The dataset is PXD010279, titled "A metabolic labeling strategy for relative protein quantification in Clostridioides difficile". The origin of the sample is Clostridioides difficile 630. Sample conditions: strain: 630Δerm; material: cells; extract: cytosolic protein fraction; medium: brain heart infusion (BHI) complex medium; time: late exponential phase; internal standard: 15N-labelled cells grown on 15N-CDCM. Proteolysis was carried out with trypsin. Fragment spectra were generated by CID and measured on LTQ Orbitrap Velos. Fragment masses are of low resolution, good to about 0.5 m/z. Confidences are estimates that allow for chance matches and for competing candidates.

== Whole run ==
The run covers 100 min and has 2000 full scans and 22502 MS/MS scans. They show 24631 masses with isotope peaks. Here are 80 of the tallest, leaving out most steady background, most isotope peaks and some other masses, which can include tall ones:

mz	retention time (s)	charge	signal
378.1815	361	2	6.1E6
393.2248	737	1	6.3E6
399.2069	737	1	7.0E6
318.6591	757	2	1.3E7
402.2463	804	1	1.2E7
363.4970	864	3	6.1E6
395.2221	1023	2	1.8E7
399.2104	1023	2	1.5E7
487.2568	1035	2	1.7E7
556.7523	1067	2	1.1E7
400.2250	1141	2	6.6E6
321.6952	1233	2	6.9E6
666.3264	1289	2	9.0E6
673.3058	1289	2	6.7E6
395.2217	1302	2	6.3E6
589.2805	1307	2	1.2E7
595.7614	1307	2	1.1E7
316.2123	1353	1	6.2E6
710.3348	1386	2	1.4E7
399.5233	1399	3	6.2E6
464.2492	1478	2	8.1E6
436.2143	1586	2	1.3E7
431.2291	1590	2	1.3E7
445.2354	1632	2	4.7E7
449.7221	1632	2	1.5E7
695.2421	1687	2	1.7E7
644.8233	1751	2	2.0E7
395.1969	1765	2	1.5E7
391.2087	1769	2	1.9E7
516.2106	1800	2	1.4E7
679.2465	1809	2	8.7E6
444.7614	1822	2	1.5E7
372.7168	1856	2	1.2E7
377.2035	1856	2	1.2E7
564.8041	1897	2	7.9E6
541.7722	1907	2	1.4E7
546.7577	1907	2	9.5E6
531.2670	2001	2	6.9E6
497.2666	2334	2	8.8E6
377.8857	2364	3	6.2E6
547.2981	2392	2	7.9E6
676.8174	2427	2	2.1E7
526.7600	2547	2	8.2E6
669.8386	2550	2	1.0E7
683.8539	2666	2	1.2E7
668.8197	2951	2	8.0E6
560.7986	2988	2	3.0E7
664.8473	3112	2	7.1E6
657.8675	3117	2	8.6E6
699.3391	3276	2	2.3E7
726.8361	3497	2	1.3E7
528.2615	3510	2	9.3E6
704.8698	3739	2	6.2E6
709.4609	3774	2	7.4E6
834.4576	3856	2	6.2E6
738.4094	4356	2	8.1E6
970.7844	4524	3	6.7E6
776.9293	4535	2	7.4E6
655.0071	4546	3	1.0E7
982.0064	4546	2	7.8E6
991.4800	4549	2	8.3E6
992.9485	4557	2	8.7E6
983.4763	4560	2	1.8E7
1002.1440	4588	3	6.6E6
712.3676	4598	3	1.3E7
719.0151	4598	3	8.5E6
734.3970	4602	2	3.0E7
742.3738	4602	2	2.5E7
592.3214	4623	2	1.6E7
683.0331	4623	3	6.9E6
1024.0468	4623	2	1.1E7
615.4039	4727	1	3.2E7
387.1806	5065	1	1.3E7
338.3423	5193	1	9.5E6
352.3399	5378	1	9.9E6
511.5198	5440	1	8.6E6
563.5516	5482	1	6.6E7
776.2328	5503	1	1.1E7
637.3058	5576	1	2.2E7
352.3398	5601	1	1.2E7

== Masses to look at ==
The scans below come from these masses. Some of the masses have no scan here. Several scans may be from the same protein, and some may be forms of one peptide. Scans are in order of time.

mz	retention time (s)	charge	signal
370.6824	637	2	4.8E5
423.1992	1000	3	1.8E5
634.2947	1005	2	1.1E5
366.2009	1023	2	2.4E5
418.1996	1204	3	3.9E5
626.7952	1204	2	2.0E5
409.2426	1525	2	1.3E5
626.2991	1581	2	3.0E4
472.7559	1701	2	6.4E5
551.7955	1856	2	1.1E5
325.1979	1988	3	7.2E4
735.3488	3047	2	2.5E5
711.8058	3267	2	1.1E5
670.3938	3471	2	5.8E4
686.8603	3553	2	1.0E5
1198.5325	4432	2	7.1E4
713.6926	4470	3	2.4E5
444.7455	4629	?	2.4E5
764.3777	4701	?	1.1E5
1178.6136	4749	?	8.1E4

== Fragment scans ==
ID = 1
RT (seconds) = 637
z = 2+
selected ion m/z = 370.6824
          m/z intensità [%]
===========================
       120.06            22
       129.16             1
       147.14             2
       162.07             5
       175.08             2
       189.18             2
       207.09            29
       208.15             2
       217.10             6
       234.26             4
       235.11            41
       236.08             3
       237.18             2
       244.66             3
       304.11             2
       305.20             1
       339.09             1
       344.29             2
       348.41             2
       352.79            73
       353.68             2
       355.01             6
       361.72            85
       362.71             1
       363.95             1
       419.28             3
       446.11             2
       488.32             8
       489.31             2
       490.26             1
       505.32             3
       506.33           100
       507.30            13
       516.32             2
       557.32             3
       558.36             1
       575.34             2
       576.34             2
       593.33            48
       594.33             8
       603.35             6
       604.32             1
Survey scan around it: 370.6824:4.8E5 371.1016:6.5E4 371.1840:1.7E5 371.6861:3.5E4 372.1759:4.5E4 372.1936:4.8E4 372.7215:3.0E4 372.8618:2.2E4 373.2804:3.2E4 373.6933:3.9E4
Likeliest peptide: FSSNASK (very strong)
From: ABC-type transport system, ATP-binding protein (CD630_20680, Q188D7)
Fragment assignments: [(147.14, "y1"), (207.09, "a2"), (234.26, "y2"), (235.11, "b2"), (304.11, "b3-H2O"), (361.72, "precursor-H2O^2+"), (488.32, "y5-H2O"), (506.33, "y5"), (507.30, "b5"), (575.34, "y6-H2O"), (593.33, "y6"), (594.33, "b6")]

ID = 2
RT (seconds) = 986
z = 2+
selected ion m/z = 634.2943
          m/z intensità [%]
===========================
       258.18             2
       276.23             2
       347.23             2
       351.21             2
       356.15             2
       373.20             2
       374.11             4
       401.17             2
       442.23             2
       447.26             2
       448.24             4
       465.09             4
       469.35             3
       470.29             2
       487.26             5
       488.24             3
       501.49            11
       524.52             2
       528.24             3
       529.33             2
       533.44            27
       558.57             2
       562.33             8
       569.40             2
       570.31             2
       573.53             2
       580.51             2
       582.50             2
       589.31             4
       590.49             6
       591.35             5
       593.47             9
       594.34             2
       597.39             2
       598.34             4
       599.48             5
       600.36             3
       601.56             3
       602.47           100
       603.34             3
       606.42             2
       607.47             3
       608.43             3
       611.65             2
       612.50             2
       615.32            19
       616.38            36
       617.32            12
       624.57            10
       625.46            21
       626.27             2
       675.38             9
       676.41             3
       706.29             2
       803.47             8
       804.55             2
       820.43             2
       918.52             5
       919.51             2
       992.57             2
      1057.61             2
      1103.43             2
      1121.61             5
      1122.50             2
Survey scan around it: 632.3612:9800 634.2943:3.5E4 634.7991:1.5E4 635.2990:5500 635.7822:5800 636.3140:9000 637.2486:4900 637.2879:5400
Likeliest peptide: SDM(ox)DKLNTAEK (very strong)
From: N-acetylmuramoyl-L-alanine amidase,autolysin cwp6 (cwp6, Q183L9)
Fragment assignments: [(347.23, "y3"), (448.24, "y4"), (465.09, "b4"), (533.44, "y9^2+"), (562.33, "y5"), (625.46, "precursor-H2O^2+"), (675.38, "y6"), (676.41, "y6 13C"), (706.29, "b6"), (803.47, "y7"), (804.55, "y7 13C"), (820.43, "b7"), (918.52, "y8"), (919.51, "y8 13C"), (992.57, "b9"), (1121.61, "b10"), (1122.50, "b10 13C")]

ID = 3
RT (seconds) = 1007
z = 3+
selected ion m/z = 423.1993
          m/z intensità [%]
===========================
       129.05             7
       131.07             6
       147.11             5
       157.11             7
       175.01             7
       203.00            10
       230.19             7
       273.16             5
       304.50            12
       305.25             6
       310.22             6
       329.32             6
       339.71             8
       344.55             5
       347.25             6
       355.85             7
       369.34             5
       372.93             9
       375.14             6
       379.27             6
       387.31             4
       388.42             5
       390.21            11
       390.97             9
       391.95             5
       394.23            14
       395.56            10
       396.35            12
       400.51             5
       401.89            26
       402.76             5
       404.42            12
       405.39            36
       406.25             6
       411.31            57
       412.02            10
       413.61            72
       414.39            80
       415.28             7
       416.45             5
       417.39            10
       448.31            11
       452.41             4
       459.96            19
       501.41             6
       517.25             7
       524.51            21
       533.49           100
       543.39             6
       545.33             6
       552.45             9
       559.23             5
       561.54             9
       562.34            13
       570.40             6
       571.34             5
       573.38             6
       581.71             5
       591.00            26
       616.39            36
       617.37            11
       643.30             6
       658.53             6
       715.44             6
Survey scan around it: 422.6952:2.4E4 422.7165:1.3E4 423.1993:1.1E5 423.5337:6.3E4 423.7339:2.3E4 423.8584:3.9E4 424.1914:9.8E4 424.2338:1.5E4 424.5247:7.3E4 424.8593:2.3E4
The same neutral mass as scan 2, in a different charge state and at about the same time. Recurring here: that scan's y3, y4, y5 and y9^2+.
Likeliest peptide: SDM(ox)DKLNTAEK (very strong)
From: N-acetylmuramoyl-L-alanine amidase,autolysin cwp6 (cwp6, Q183L9)
Fragment assignments: [(147.11, "y1"), (203.00, "b2"), (347.25, "y3"), (401.89, "b7-H2O^2+"), (417.39, "precursor-H2O^3+"), (448.31, "y4"), (459.96, "y8^2+"), (524.51, "y9-H2O^2+"), (533.49, "y9^2+"), (552.45, "b10-H2O^2+"), (561.54, "b10^2+"), (562.34, "y5"), (591.00, "y10^2+")]

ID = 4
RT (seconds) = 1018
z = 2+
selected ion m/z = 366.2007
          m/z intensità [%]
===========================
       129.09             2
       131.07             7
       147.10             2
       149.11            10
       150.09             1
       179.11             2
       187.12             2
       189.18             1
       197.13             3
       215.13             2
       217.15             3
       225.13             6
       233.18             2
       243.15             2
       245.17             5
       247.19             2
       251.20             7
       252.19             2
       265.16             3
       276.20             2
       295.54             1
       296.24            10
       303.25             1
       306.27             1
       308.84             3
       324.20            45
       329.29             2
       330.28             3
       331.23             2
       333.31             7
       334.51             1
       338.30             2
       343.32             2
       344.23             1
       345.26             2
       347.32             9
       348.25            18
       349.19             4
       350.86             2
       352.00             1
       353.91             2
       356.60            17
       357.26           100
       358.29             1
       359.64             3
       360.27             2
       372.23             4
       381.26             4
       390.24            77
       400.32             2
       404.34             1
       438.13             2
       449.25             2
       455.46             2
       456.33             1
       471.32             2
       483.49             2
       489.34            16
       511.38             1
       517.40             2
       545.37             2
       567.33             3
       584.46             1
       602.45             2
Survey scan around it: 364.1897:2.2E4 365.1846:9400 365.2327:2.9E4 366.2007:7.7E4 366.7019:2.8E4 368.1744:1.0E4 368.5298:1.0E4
Likeliest peptide: ELVGGEK (very strong)
From: ABC-type transport system, ATP-binding protein (CD630_20680, Q188D7)
Fragment assignments: [(147.10, "y1"), (225.13, "b2-H2O"), (243.15, "b2"), (276.20, "y2"), (324.20, "b3-H2O"), (333.31, "y3"), (357.26, "precursor-H2O^2+"), (372.23, "y4-H2O"), (381.26, "b4-H2O"), (390.24, "y4"), (471.32, "y5-H2O"), (489.34, "y5"), (567.33, "b6-H2O")]

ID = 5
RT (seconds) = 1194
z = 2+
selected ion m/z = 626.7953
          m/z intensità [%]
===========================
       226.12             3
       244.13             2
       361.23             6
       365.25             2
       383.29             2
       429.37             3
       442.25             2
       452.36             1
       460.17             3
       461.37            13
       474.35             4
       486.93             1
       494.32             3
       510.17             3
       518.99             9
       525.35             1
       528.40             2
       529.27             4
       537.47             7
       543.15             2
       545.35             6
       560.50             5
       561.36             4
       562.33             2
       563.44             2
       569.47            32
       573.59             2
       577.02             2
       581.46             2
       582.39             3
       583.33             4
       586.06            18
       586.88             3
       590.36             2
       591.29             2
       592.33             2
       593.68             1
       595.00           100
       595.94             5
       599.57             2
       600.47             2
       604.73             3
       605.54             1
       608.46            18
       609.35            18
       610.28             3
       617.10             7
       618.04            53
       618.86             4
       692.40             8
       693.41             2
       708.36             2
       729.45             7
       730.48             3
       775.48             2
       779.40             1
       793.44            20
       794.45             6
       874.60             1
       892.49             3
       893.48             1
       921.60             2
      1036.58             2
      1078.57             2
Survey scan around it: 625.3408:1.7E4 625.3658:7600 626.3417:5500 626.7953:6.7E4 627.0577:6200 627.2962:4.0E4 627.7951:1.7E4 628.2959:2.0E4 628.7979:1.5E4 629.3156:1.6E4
Likeliest peptide: DTDKTM(ox)ALGER (very strong)
From: N-acetylmuramoyl-L-alanine amidase,autolysin cwp6 (cwp6, Q183L9)
Fragment assignments: [(361.23, "y3"), (460.17, "b4"), (461.37, "y8^2+"), (474.35, "y4"), (518.99, "y9^2+"), (545.35, "y5"), (569.47, "y10^2+"), (618.04, "precursor-H2O^2+"), (692.40, "y6"), (693.41, "y6 13C"), (708.36, "b6"), (775.48, "y7-H2O"), (779.40, "b7"), (793.44, "y7"), (794.45, "y7 13C"), (892.49, "b8"), (893.48, "b8 13C"), (1078.57, "b10")]

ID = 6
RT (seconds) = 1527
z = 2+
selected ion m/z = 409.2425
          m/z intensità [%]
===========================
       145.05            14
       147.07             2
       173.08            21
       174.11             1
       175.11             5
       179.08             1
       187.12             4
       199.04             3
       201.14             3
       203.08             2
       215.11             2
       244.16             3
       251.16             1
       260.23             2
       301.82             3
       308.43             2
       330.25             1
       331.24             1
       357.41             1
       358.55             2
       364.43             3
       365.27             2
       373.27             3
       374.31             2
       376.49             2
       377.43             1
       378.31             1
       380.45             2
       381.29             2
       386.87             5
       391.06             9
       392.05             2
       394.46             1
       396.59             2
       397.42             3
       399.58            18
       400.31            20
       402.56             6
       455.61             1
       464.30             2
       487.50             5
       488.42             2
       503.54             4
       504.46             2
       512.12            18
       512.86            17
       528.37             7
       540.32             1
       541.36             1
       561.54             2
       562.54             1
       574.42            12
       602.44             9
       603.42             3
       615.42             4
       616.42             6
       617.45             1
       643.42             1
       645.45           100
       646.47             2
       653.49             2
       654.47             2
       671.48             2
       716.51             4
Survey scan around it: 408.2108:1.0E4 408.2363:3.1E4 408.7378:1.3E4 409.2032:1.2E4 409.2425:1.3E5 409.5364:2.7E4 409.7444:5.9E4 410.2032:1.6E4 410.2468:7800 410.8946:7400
Likeliest peptide: TAASNILK (very strong)
From: N-acetylmuramoyl-L-alanine amidase,autolysin cwp6 (cwp6, Q183L9)
Fragment assignments: [(145.05, "a2"), (147.07, "y1"), (173.08, "b2"), (244.16, "b3"), (373.27, "y3"), (400.31, "precursor-H2O^2+"), (487.50, "y4"), (488.42, "y4 13C"), (574.42, "y5"), (645.45, "y6"), (646.47, "y6 13C"), (671.48, "b7"), (716.51, "y7")]

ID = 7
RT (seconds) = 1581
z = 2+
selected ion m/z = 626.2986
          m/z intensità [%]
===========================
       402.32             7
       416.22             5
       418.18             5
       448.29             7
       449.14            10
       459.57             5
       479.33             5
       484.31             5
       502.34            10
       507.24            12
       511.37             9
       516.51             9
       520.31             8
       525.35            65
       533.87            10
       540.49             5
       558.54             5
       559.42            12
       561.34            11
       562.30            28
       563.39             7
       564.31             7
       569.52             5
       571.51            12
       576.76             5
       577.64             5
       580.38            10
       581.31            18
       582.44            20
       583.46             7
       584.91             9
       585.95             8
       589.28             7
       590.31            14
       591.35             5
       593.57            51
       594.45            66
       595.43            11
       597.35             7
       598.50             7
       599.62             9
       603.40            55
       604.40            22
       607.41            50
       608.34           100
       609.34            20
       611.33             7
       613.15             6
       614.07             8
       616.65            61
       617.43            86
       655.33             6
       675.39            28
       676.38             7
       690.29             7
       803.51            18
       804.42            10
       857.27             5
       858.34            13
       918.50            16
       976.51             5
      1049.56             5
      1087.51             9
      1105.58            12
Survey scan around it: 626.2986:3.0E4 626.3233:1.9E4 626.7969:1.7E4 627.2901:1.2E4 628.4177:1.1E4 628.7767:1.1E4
Against scan 2, this peptide measures about 15.99 Da lighter. Recurring here: that scan's y4, y5, y6, y7 and y8. Shifted by that mass, divided by the ion's charge: scan 2's b4 to 449.14, b6 to 690.29, b9 to 976.51, b10 to 1105.58, y9^2+ to 525.35.
Likeliest peptide: SDMDKLNTAEK (very strong)
From: N-acetylmuramoyl-L-alanine amidase,autolysin cwp6 (cwp6, Q183L9)
Fragment assignments: [(402.32, "y7^2+"), (448.29, "y4"), (449.14, "b4"), (525.35, "y9^2+"), (562.30, "y5"), (563.39, "y5 13C"), (617.43, "precursor-H2O^2+"), (675.39, "y6"), (676.38, "y6 13C"), (690.29, "b6"), (803.51, "y7"), (918.50, "y8"), (976.51, "b9"), (1049.56, "y9"), (1087.51, "b10-H2O"), (1105.58, "b10")]

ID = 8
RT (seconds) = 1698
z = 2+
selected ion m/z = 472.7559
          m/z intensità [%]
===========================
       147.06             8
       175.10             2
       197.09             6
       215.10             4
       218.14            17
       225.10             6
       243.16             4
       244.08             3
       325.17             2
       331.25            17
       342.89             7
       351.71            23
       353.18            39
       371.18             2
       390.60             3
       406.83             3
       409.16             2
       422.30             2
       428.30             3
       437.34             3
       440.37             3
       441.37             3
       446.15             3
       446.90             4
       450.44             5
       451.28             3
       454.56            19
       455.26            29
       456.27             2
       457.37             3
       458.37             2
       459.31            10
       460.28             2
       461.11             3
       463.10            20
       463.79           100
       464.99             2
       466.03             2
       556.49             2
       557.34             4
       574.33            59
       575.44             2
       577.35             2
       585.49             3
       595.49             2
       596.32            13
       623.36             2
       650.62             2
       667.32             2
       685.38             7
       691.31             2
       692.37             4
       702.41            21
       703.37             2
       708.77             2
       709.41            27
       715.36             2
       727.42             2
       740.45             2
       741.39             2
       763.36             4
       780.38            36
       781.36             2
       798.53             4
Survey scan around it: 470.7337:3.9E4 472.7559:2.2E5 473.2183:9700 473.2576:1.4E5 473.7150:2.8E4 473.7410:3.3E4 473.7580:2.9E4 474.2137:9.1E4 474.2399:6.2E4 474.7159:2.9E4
Likeliest peptide: EIQDQLAK (very strong)
From: ABC-type transport system, ATP-binding protein (CD630_20680, Q188D7)
Fragment assignments: [(147.06, "y1"), (215.10, "a2"), (218.14, "y2"), (225.10, "b2-H2O"), (243.16, "b2"), (331.25, "y3"), (351.71, "y6^2+"), (353.18, "b3-H2O"), (371.18, "b3"), (459.31, "y4"), (460.28, "y4 13C"), (463.79, "precursor-H2O^2+"), (557.34, "y5-NH3"), (574.33, "y5"), (575.44, "y5 13C"), (596.32, "b5-H2O"), (685.38, "y6-NH3"), (702.41, "y6"), (703.37, "y6 13C"), (709.41, "b6-H2O"), (727.42, "b6"), (780.38, "b7-H2O")]

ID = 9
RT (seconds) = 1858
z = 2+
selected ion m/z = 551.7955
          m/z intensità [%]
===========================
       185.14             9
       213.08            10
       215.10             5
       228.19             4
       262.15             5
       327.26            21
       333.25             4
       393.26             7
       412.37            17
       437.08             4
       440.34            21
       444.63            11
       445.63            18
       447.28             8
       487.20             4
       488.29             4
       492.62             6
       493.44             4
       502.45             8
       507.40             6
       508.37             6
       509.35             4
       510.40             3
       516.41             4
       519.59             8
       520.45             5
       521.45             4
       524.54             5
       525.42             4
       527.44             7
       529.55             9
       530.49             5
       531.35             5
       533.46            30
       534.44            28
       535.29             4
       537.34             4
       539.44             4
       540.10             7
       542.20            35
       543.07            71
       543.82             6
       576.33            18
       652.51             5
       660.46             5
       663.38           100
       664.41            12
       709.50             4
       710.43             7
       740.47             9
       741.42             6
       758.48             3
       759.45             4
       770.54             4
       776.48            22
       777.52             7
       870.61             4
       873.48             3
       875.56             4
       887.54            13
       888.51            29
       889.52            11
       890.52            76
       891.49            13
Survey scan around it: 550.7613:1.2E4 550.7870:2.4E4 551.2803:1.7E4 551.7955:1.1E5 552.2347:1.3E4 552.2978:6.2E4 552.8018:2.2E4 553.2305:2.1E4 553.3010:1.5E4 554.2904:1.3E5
Likeliest peptide: VLNISENASR (very strong)
From: Oligopeptidase F (CD630_32690, Q180B4)
Fragment assignments: [(185.14, "a2"), (213.08, "b2"), (262.15, "y2"), (327.26, "b3"), (333.25, "y3"), (412.37, "a4"), (440.34, "b4"), (447.28, "y4"), (502.45, "y9^2+"), (527.44, "b5"), (543.07, "precursor-H2O^2+"), (576.33, "y5"), (663.38, "y6"), (664.41, "y6 13C"), (758.48, "y7-H2O"), (759.45, "y7-NH3"), (770.54, "b7"), (776.48, "y7"), (777.52, "y7 13C"), (873.48, "y8-NH3"), (890.52, "y8"), (891.49, "y8 13C")]

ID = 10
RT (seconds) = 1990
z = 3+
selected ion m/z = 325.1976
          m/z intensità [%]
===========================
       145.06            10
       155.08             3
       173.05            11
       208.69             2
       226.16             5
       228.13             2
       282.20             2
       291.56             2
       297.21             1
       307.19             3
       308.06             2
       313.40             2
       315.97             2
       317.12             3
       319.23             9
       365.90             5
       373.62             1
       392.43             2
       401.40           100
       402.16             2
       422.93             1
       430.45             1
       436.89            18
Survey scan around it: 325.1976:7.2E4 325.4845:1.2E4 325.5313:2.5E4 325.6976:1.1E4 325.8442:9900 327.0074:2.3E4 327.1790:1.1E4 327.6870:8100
Likeliest peptide: TAASNILKR (very strong)
From: N-acetylmuramoyl-L-alanine amidase,autolysin cwp6 (cwp6, Q183L9)
Fragment assignments: [(145.06, "a2"), (155.08, "b2-H2O"), (173.05, "b2"), (208.69, "y3^2+"), (226.16, "b3-H2O"), (319.23, "precursor-H2O^3+"), (365.90, "y6^2+"), (401.40, "y7^2+"), (436.89, "y8^2+")]

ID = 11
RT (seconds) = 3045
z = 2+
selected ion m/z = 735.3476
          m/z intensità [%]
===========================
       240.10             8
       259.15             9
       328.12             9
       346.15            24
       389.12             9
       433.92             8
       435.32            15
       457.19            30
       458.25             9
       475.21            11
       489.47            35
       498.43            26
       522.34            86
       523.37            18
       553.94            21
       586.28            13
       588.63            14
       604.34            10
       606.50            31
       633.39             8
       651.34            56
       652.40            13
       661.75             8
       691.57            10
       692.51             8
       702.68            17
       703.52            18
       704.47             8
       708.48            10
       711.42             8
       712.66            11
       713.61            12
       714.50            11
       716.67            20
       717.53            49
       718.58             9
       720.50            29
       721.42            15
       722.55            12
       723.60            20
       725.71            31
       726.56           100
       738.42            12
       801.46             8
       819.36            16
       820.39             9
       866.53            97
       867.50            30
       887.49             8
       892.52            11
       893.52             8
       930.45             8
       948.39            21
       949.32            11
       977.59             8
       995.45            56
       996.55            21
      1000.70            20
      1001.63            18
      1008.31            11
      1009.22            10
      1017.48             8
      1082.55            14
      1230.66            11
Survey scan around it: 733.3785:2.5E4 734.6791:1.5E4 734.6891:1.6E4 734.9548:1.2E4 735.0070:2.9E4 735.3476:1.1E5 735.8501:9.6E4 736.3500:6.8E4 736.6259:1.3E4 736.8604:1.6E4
Likeliest peptide: (pyro)-QFSEEKSESFIR (very strong)
From: ABC-type transport system, ATP-binding protein (CD630_20680, Q188D7)
Fragment assignments: [(259.15, "b2"), (328.12, "b3-H2O"), (346.15, "b3"), (433.92, "y7^2+"), (435.32, "y3"), (457.19, "b4-H2O"), (475.21, "b4"), (489.47, "y8-H2O^2+"), (498.43, "y8^2+"), (522.34, "y4"), (523.37, "y4 13C"), (586.28, "b5-H2O"), (604.34, "b5"), (606.50, "y10^2+"), (633.39, "y5-H2O"), (651.34, "y5"), (652.40, "y5 13C"), (726.56, "precursor-H2O^2+"), (738.42, "y6"), (819.36, "b7"), (820.39, "b7 13C"), (866.53, "y7"), (867.50, "y7 13C"), (930.45, "b8-H2O"), (948.39, "b8"), (949.32, "b8 13C"), (995.45, "y8"), (996.55, "y8 13C"), (1017.48, "b9-H2O")]

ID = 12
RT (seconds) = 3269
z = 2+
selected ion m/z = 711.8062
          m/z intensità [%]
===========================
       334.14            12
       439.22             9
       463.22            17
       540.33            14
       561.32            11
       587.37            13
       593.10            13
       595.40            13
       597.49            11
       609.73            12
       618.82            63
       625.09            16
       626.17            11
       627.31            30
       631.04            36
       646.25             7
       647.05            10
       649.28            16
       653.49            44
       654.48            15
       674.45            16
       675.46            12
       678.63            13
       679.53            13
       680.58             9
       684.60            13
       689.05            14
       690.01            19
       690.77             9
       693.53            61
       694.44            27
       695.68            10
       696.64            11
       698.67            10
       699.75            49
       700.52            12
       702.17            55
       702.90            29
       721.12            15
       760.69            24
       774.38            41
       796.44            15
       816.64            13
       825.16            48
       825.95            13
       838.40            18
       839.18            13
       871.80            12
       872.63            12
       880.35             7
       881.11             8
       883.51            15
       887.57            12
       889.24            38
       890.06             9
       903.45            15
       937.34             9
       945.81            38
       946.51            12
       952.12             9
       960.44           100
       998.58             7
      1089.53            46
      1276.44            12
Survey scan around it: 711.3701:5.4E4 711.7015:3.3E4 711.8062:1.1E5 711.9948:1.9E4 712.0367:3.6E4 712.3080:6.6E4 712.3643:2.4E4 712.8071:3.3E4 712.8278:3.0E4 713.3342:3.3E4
Likeliest peptide: DAFEGEFSTYEK (very strong)
From: Oligopeptidase F (CD630_32690, Q180B4)
Fragment assignments: [(334.14, "b3"), (439.22, "y3"), (463.22, "b4"), (540.33, "y4"), (618.82, "y10^2+"), (627.31, "y5"), (649.28, "b6"), (702.90, "precursor-H2O^2+"), (774.38, "y6"), (796.44, "b7"), (883.51, "b8"), (903.45, "y7"), (960.44, "y8"), (1089.53, "y9"), (1276.44, "b11")]

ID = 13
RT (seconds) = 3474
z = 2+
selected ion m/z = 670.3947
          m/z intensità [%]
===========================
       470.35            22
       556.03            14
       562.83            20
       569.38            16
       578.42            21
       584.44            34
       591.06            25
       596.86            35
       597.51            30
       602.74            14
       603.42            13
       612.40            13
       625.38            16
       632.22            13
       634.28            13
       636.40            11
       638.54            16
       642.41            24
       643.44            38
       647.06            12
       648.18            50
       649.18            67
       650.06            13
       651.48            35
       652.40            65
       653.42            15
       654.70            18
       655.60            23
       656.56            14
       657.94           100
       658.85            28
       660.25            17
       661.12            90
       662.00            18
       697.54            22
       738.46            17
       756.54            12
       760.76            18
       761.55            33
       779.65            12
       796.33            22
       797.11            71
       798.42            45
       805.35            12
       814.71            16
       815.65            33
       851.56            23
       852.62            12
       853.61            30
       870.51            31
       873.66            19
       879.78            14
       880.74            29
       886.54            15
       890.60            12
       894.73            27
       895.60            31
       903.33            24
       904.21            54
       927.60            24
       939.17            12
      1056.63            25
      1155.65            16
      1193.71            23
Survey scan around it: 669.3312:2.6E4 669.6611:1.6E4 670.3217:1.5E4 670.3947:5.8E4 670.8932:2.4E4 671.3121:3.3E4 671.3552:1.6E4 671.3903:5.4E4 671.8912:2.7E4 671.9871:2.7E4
Likeliest peptide: AIVEETINPLLK (very strong)
From: Iron-sulfur protein (CD630_07300, Q189S3)
Fragment assignments: [(470.35, "y4"), (578.42, "y10^2+"), (584.44, "y5"), (625.38, "b6-H2O"), (643.44, "b6"), (661.12, "precursor-H2O^2+"), (697.54, "y6"), (738.46, "b7-H2O"), (756.54, "b7"), (798.42, "y7"), (870.51, "b8"), (927.60, "y8"), (1056.63, "y9"), (1155.65, "y10"), (1193.71, "b11")]

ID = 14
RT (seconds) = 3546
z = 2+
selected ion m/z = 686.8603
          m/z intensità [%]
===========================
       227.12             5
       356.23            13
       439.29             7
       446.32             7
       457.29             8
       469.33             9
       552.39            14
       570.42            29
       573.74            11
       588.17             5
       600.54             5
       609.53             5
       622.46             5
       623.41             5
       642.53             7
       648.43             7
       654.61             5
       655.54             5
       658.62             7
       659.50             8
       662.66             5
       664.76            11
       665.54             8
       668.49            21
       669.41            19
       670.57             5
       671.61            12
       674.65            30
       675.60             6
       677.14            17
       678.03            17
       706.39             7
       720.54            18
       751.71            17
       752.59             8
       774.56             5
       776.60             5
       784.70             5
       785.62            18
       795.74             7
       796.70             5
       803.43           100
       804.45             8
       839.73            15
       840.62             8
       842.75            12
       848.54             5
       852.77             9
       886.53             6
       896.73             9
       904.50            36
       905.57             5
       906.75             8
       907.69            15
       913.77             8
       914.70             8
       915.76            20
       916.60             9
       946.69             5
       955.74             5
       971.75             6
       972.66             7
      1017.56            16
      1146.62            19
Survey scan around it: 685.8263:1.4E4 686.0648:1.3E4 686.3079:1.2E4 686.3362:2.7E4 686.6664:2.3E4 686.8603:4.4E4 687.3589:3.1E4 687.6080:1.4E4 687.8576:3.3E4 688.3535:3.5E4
Likeliest peptide: IIEITPN(deam)GIMDR (strong)
From: ABC-type transport system, ATP-binding protein (CD630_20680, Q188D7)
Fragment assignments: [(227.12, "b2"), (356.23, "b3"), (469.33, "b4"), (552.39, "b5-H2O"), (570.42, "b5"), (573.74, "y10^2+"), (678.03, "precursor-H2O^2+"), (706.39, "y6"), (803.43, "y7"), (804.45, "y7 13C"), (886.53, "y8-H2O"), (904.50, "y8"), (905.57, "y8 13C"), (1017.56, "y9"), (1146.62, "y10")]

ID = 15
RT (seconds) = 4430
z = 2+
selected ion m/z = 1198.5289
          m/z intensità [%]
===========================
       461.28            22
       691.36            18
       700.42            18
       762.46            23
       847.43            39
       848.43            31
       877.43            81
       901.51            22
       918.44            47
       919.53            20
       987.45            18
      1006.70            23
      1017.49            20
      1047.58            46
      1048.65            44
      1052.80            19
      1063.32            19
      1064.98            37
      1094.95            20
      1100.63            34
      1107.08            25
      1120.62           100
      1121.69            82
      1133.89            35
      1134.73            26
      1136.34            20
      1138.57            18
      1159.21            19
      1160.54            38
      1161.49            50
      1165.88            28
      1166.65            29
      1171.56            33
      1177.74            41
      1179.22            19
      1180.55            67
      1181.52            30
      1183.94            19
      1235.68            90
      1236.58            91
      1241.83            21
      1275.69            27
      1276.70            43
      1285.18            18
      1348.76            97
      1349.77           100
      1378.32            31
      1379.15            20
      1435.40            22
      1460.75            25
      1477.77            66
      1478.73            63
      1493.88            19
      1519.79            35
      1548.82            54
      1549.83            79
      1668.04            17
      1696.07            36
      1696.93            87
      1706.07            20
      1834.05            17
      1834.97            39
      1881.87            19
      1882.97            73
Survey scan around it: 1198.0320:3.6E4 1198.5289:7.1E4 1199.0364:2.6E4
Likeliest peptide: AAELEGEFAELDGWDAETNAEK picked at isotope +1 (very strong)
From: ABC-type transport system, ATP-binding protein (CD630_20680, Q188D7)
Fragment assignments: [(461.28, "y4"), (691.36, "y6"), (700.42, "b7"), (762.46, "y7"), (847.43, "b8"), (877.43, "y8"), (918.44, "b9"), (919.53, "b9 13C"), (1047.58, "b10"), (1120.62, "y10"), (1121.69, "y10 13C"), (1160.54, "b11"), (1235.68, "y11"), (1275.69, "b12"), (1348.76, "y12"), (1349.77, "y12 13C"), (1460.75, "y13-NH3"), (1477.77, "y13"), (1478.73, "y13 13C"), (1548.82, "y14"), (1696.07, "y15"), (1834.05, "b17"), (1881.87, "y17")]

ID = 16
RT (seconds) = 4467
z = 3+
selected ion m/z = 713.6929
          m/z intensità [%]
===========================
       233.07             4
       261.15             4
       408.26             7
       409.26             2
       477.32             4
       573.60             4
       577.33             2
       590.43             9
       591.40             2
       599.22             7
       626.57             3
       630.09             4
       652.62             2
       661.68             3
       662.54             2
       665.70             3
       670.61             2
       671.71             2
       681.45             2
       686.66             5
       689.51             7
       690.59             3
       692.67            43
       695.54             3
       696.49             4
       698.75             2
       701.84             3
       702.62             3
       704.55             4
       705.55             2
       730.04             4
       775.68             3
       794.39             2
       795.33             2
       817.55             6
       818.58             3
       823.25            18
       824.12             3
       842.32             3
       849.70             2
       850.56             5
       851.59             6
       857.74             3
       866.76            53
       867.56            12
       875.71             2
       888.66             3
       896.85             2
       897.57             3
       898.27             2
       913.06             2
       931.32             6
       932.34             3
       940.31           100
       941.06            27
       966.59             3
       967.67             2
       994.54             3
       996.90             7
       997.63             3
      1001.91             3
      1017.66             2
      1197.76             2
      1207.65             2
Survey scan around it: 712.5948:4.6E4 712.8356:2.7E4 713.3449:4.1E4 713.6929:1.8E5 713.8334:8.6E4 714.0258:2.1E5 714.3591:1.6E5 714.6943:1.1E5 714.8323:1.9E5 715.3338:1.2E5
Likeliest peptide: M(ox)LFSGEEALKEAQVISGGEK (very strong)
From: ABC-type transport system, ATP-binding protein (CD630_20680, Q188D7)
Fragment assignments: [(261.15, "b2"), (408.26, "b3"), (409.26, "b3 13C"), (573.60, "y11^2+"), (590.43, "y6"), (591.40, "y6 13C"), (626.57, "b11^2+"), (630.09, "y12^2+"), (665.70, "y13^2+"), (681.45, "b6"), (689.51, "y7"), (690.59, "y7 13C"), (730.04, "y14^2+"), (775.68, "b14^2+"), (817.55, "y8"), (818.58, "y8 13C"), (823.25, "y16^2+ or b15-H2O^2+"), (866.76, "y17^2+"), (875.71, "b16^2+"), (888.66, "y9"), (940.31, "y18^2+"), (966.59, "a9"), (994.54, "b9"), (1017.66, "y10")]

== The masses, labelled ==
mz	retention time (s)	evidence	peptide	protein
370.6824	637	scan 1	FSSNASK	ABC-type transport system, ATP-binding protein (Q188D7)
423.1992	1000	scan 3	SDM(ox)DKLNTAEK	cwp6
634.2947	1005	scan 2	SDM(ox)DKLNTAEK	cwp6
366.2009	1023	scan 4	ELVGGEK	ABC-type transport system, ATP-binding protein (Q188D7)
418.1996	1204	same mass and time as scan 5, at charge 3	DTDKTM(ox)ALGER	cwp6
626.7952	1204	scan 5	DTDKTM(ox)ALGER	cwp6
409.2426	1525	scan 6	TAASNILK	cwp6
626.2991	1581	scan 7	SDMDKLNTAEK	cwp6
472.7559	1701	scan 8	EIQDQLAK	ABC-type transport system, ATP-binding protein (Q188D7)
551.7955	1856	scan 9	VLNISENASR	Oligopeptidase F (Q180B4)
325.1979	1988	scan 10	TAASNILKR	cwp6
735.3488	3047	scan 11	(pyro)-QFSEEKSESFIR	ABC-type transport system, ATP-binding protein (Q188D7)
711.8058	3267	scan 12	DAFEGEFSTYEK	Oligopeptidase F (Q180B4)
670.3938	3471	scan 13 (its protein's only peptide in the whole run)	AIVEETINPLLK	Iron-sulfur protein (Q189S3) (rests on one peptide)
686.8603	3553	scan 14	IIEITPN(deam)GIMDR	ABC-type transport system, ATP-binding protein (Q188D7)
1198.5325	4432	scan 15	AAELEGEFAELDGWDAETNAEK picked at isotope +1	ABC-type transport system, ATP-binding protein (Q188D7)
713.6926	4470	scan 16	M(ox)LFSGEEALKEAQVISGGEK	ABC-type transport system, ATP-binding protein (Q188D7)
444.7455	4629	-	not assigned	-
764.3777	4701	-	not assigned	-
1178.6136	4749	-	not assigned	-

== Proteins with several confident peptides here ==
- Scans 1, 4, 8, 11, 14, 15 and 16: 7 peptides of ABC-type transport system, ATP-binding protein (CD630_20680, Q188D7). These scans cover residues 116-137, 155-161, 273-279, 408-419, 425-444, 505-516 and 528-535 of its 541 residues.
- Scans 2, 3, 5, 6, 7 and 10: 4 peptides of N-acetylmuramoyl-L-alanine amidase,autolysin cwp6 (cwp6, Q183L9). These scans cover residues 541-551, 594-602 and 648-658 of its 675 residues.
- Scans 9 and 12: 2 peptides of Oligopeptidase F (CD630_32690, Q180B4). These scans cover residues 57-66 and 212-223 of its 594 residues.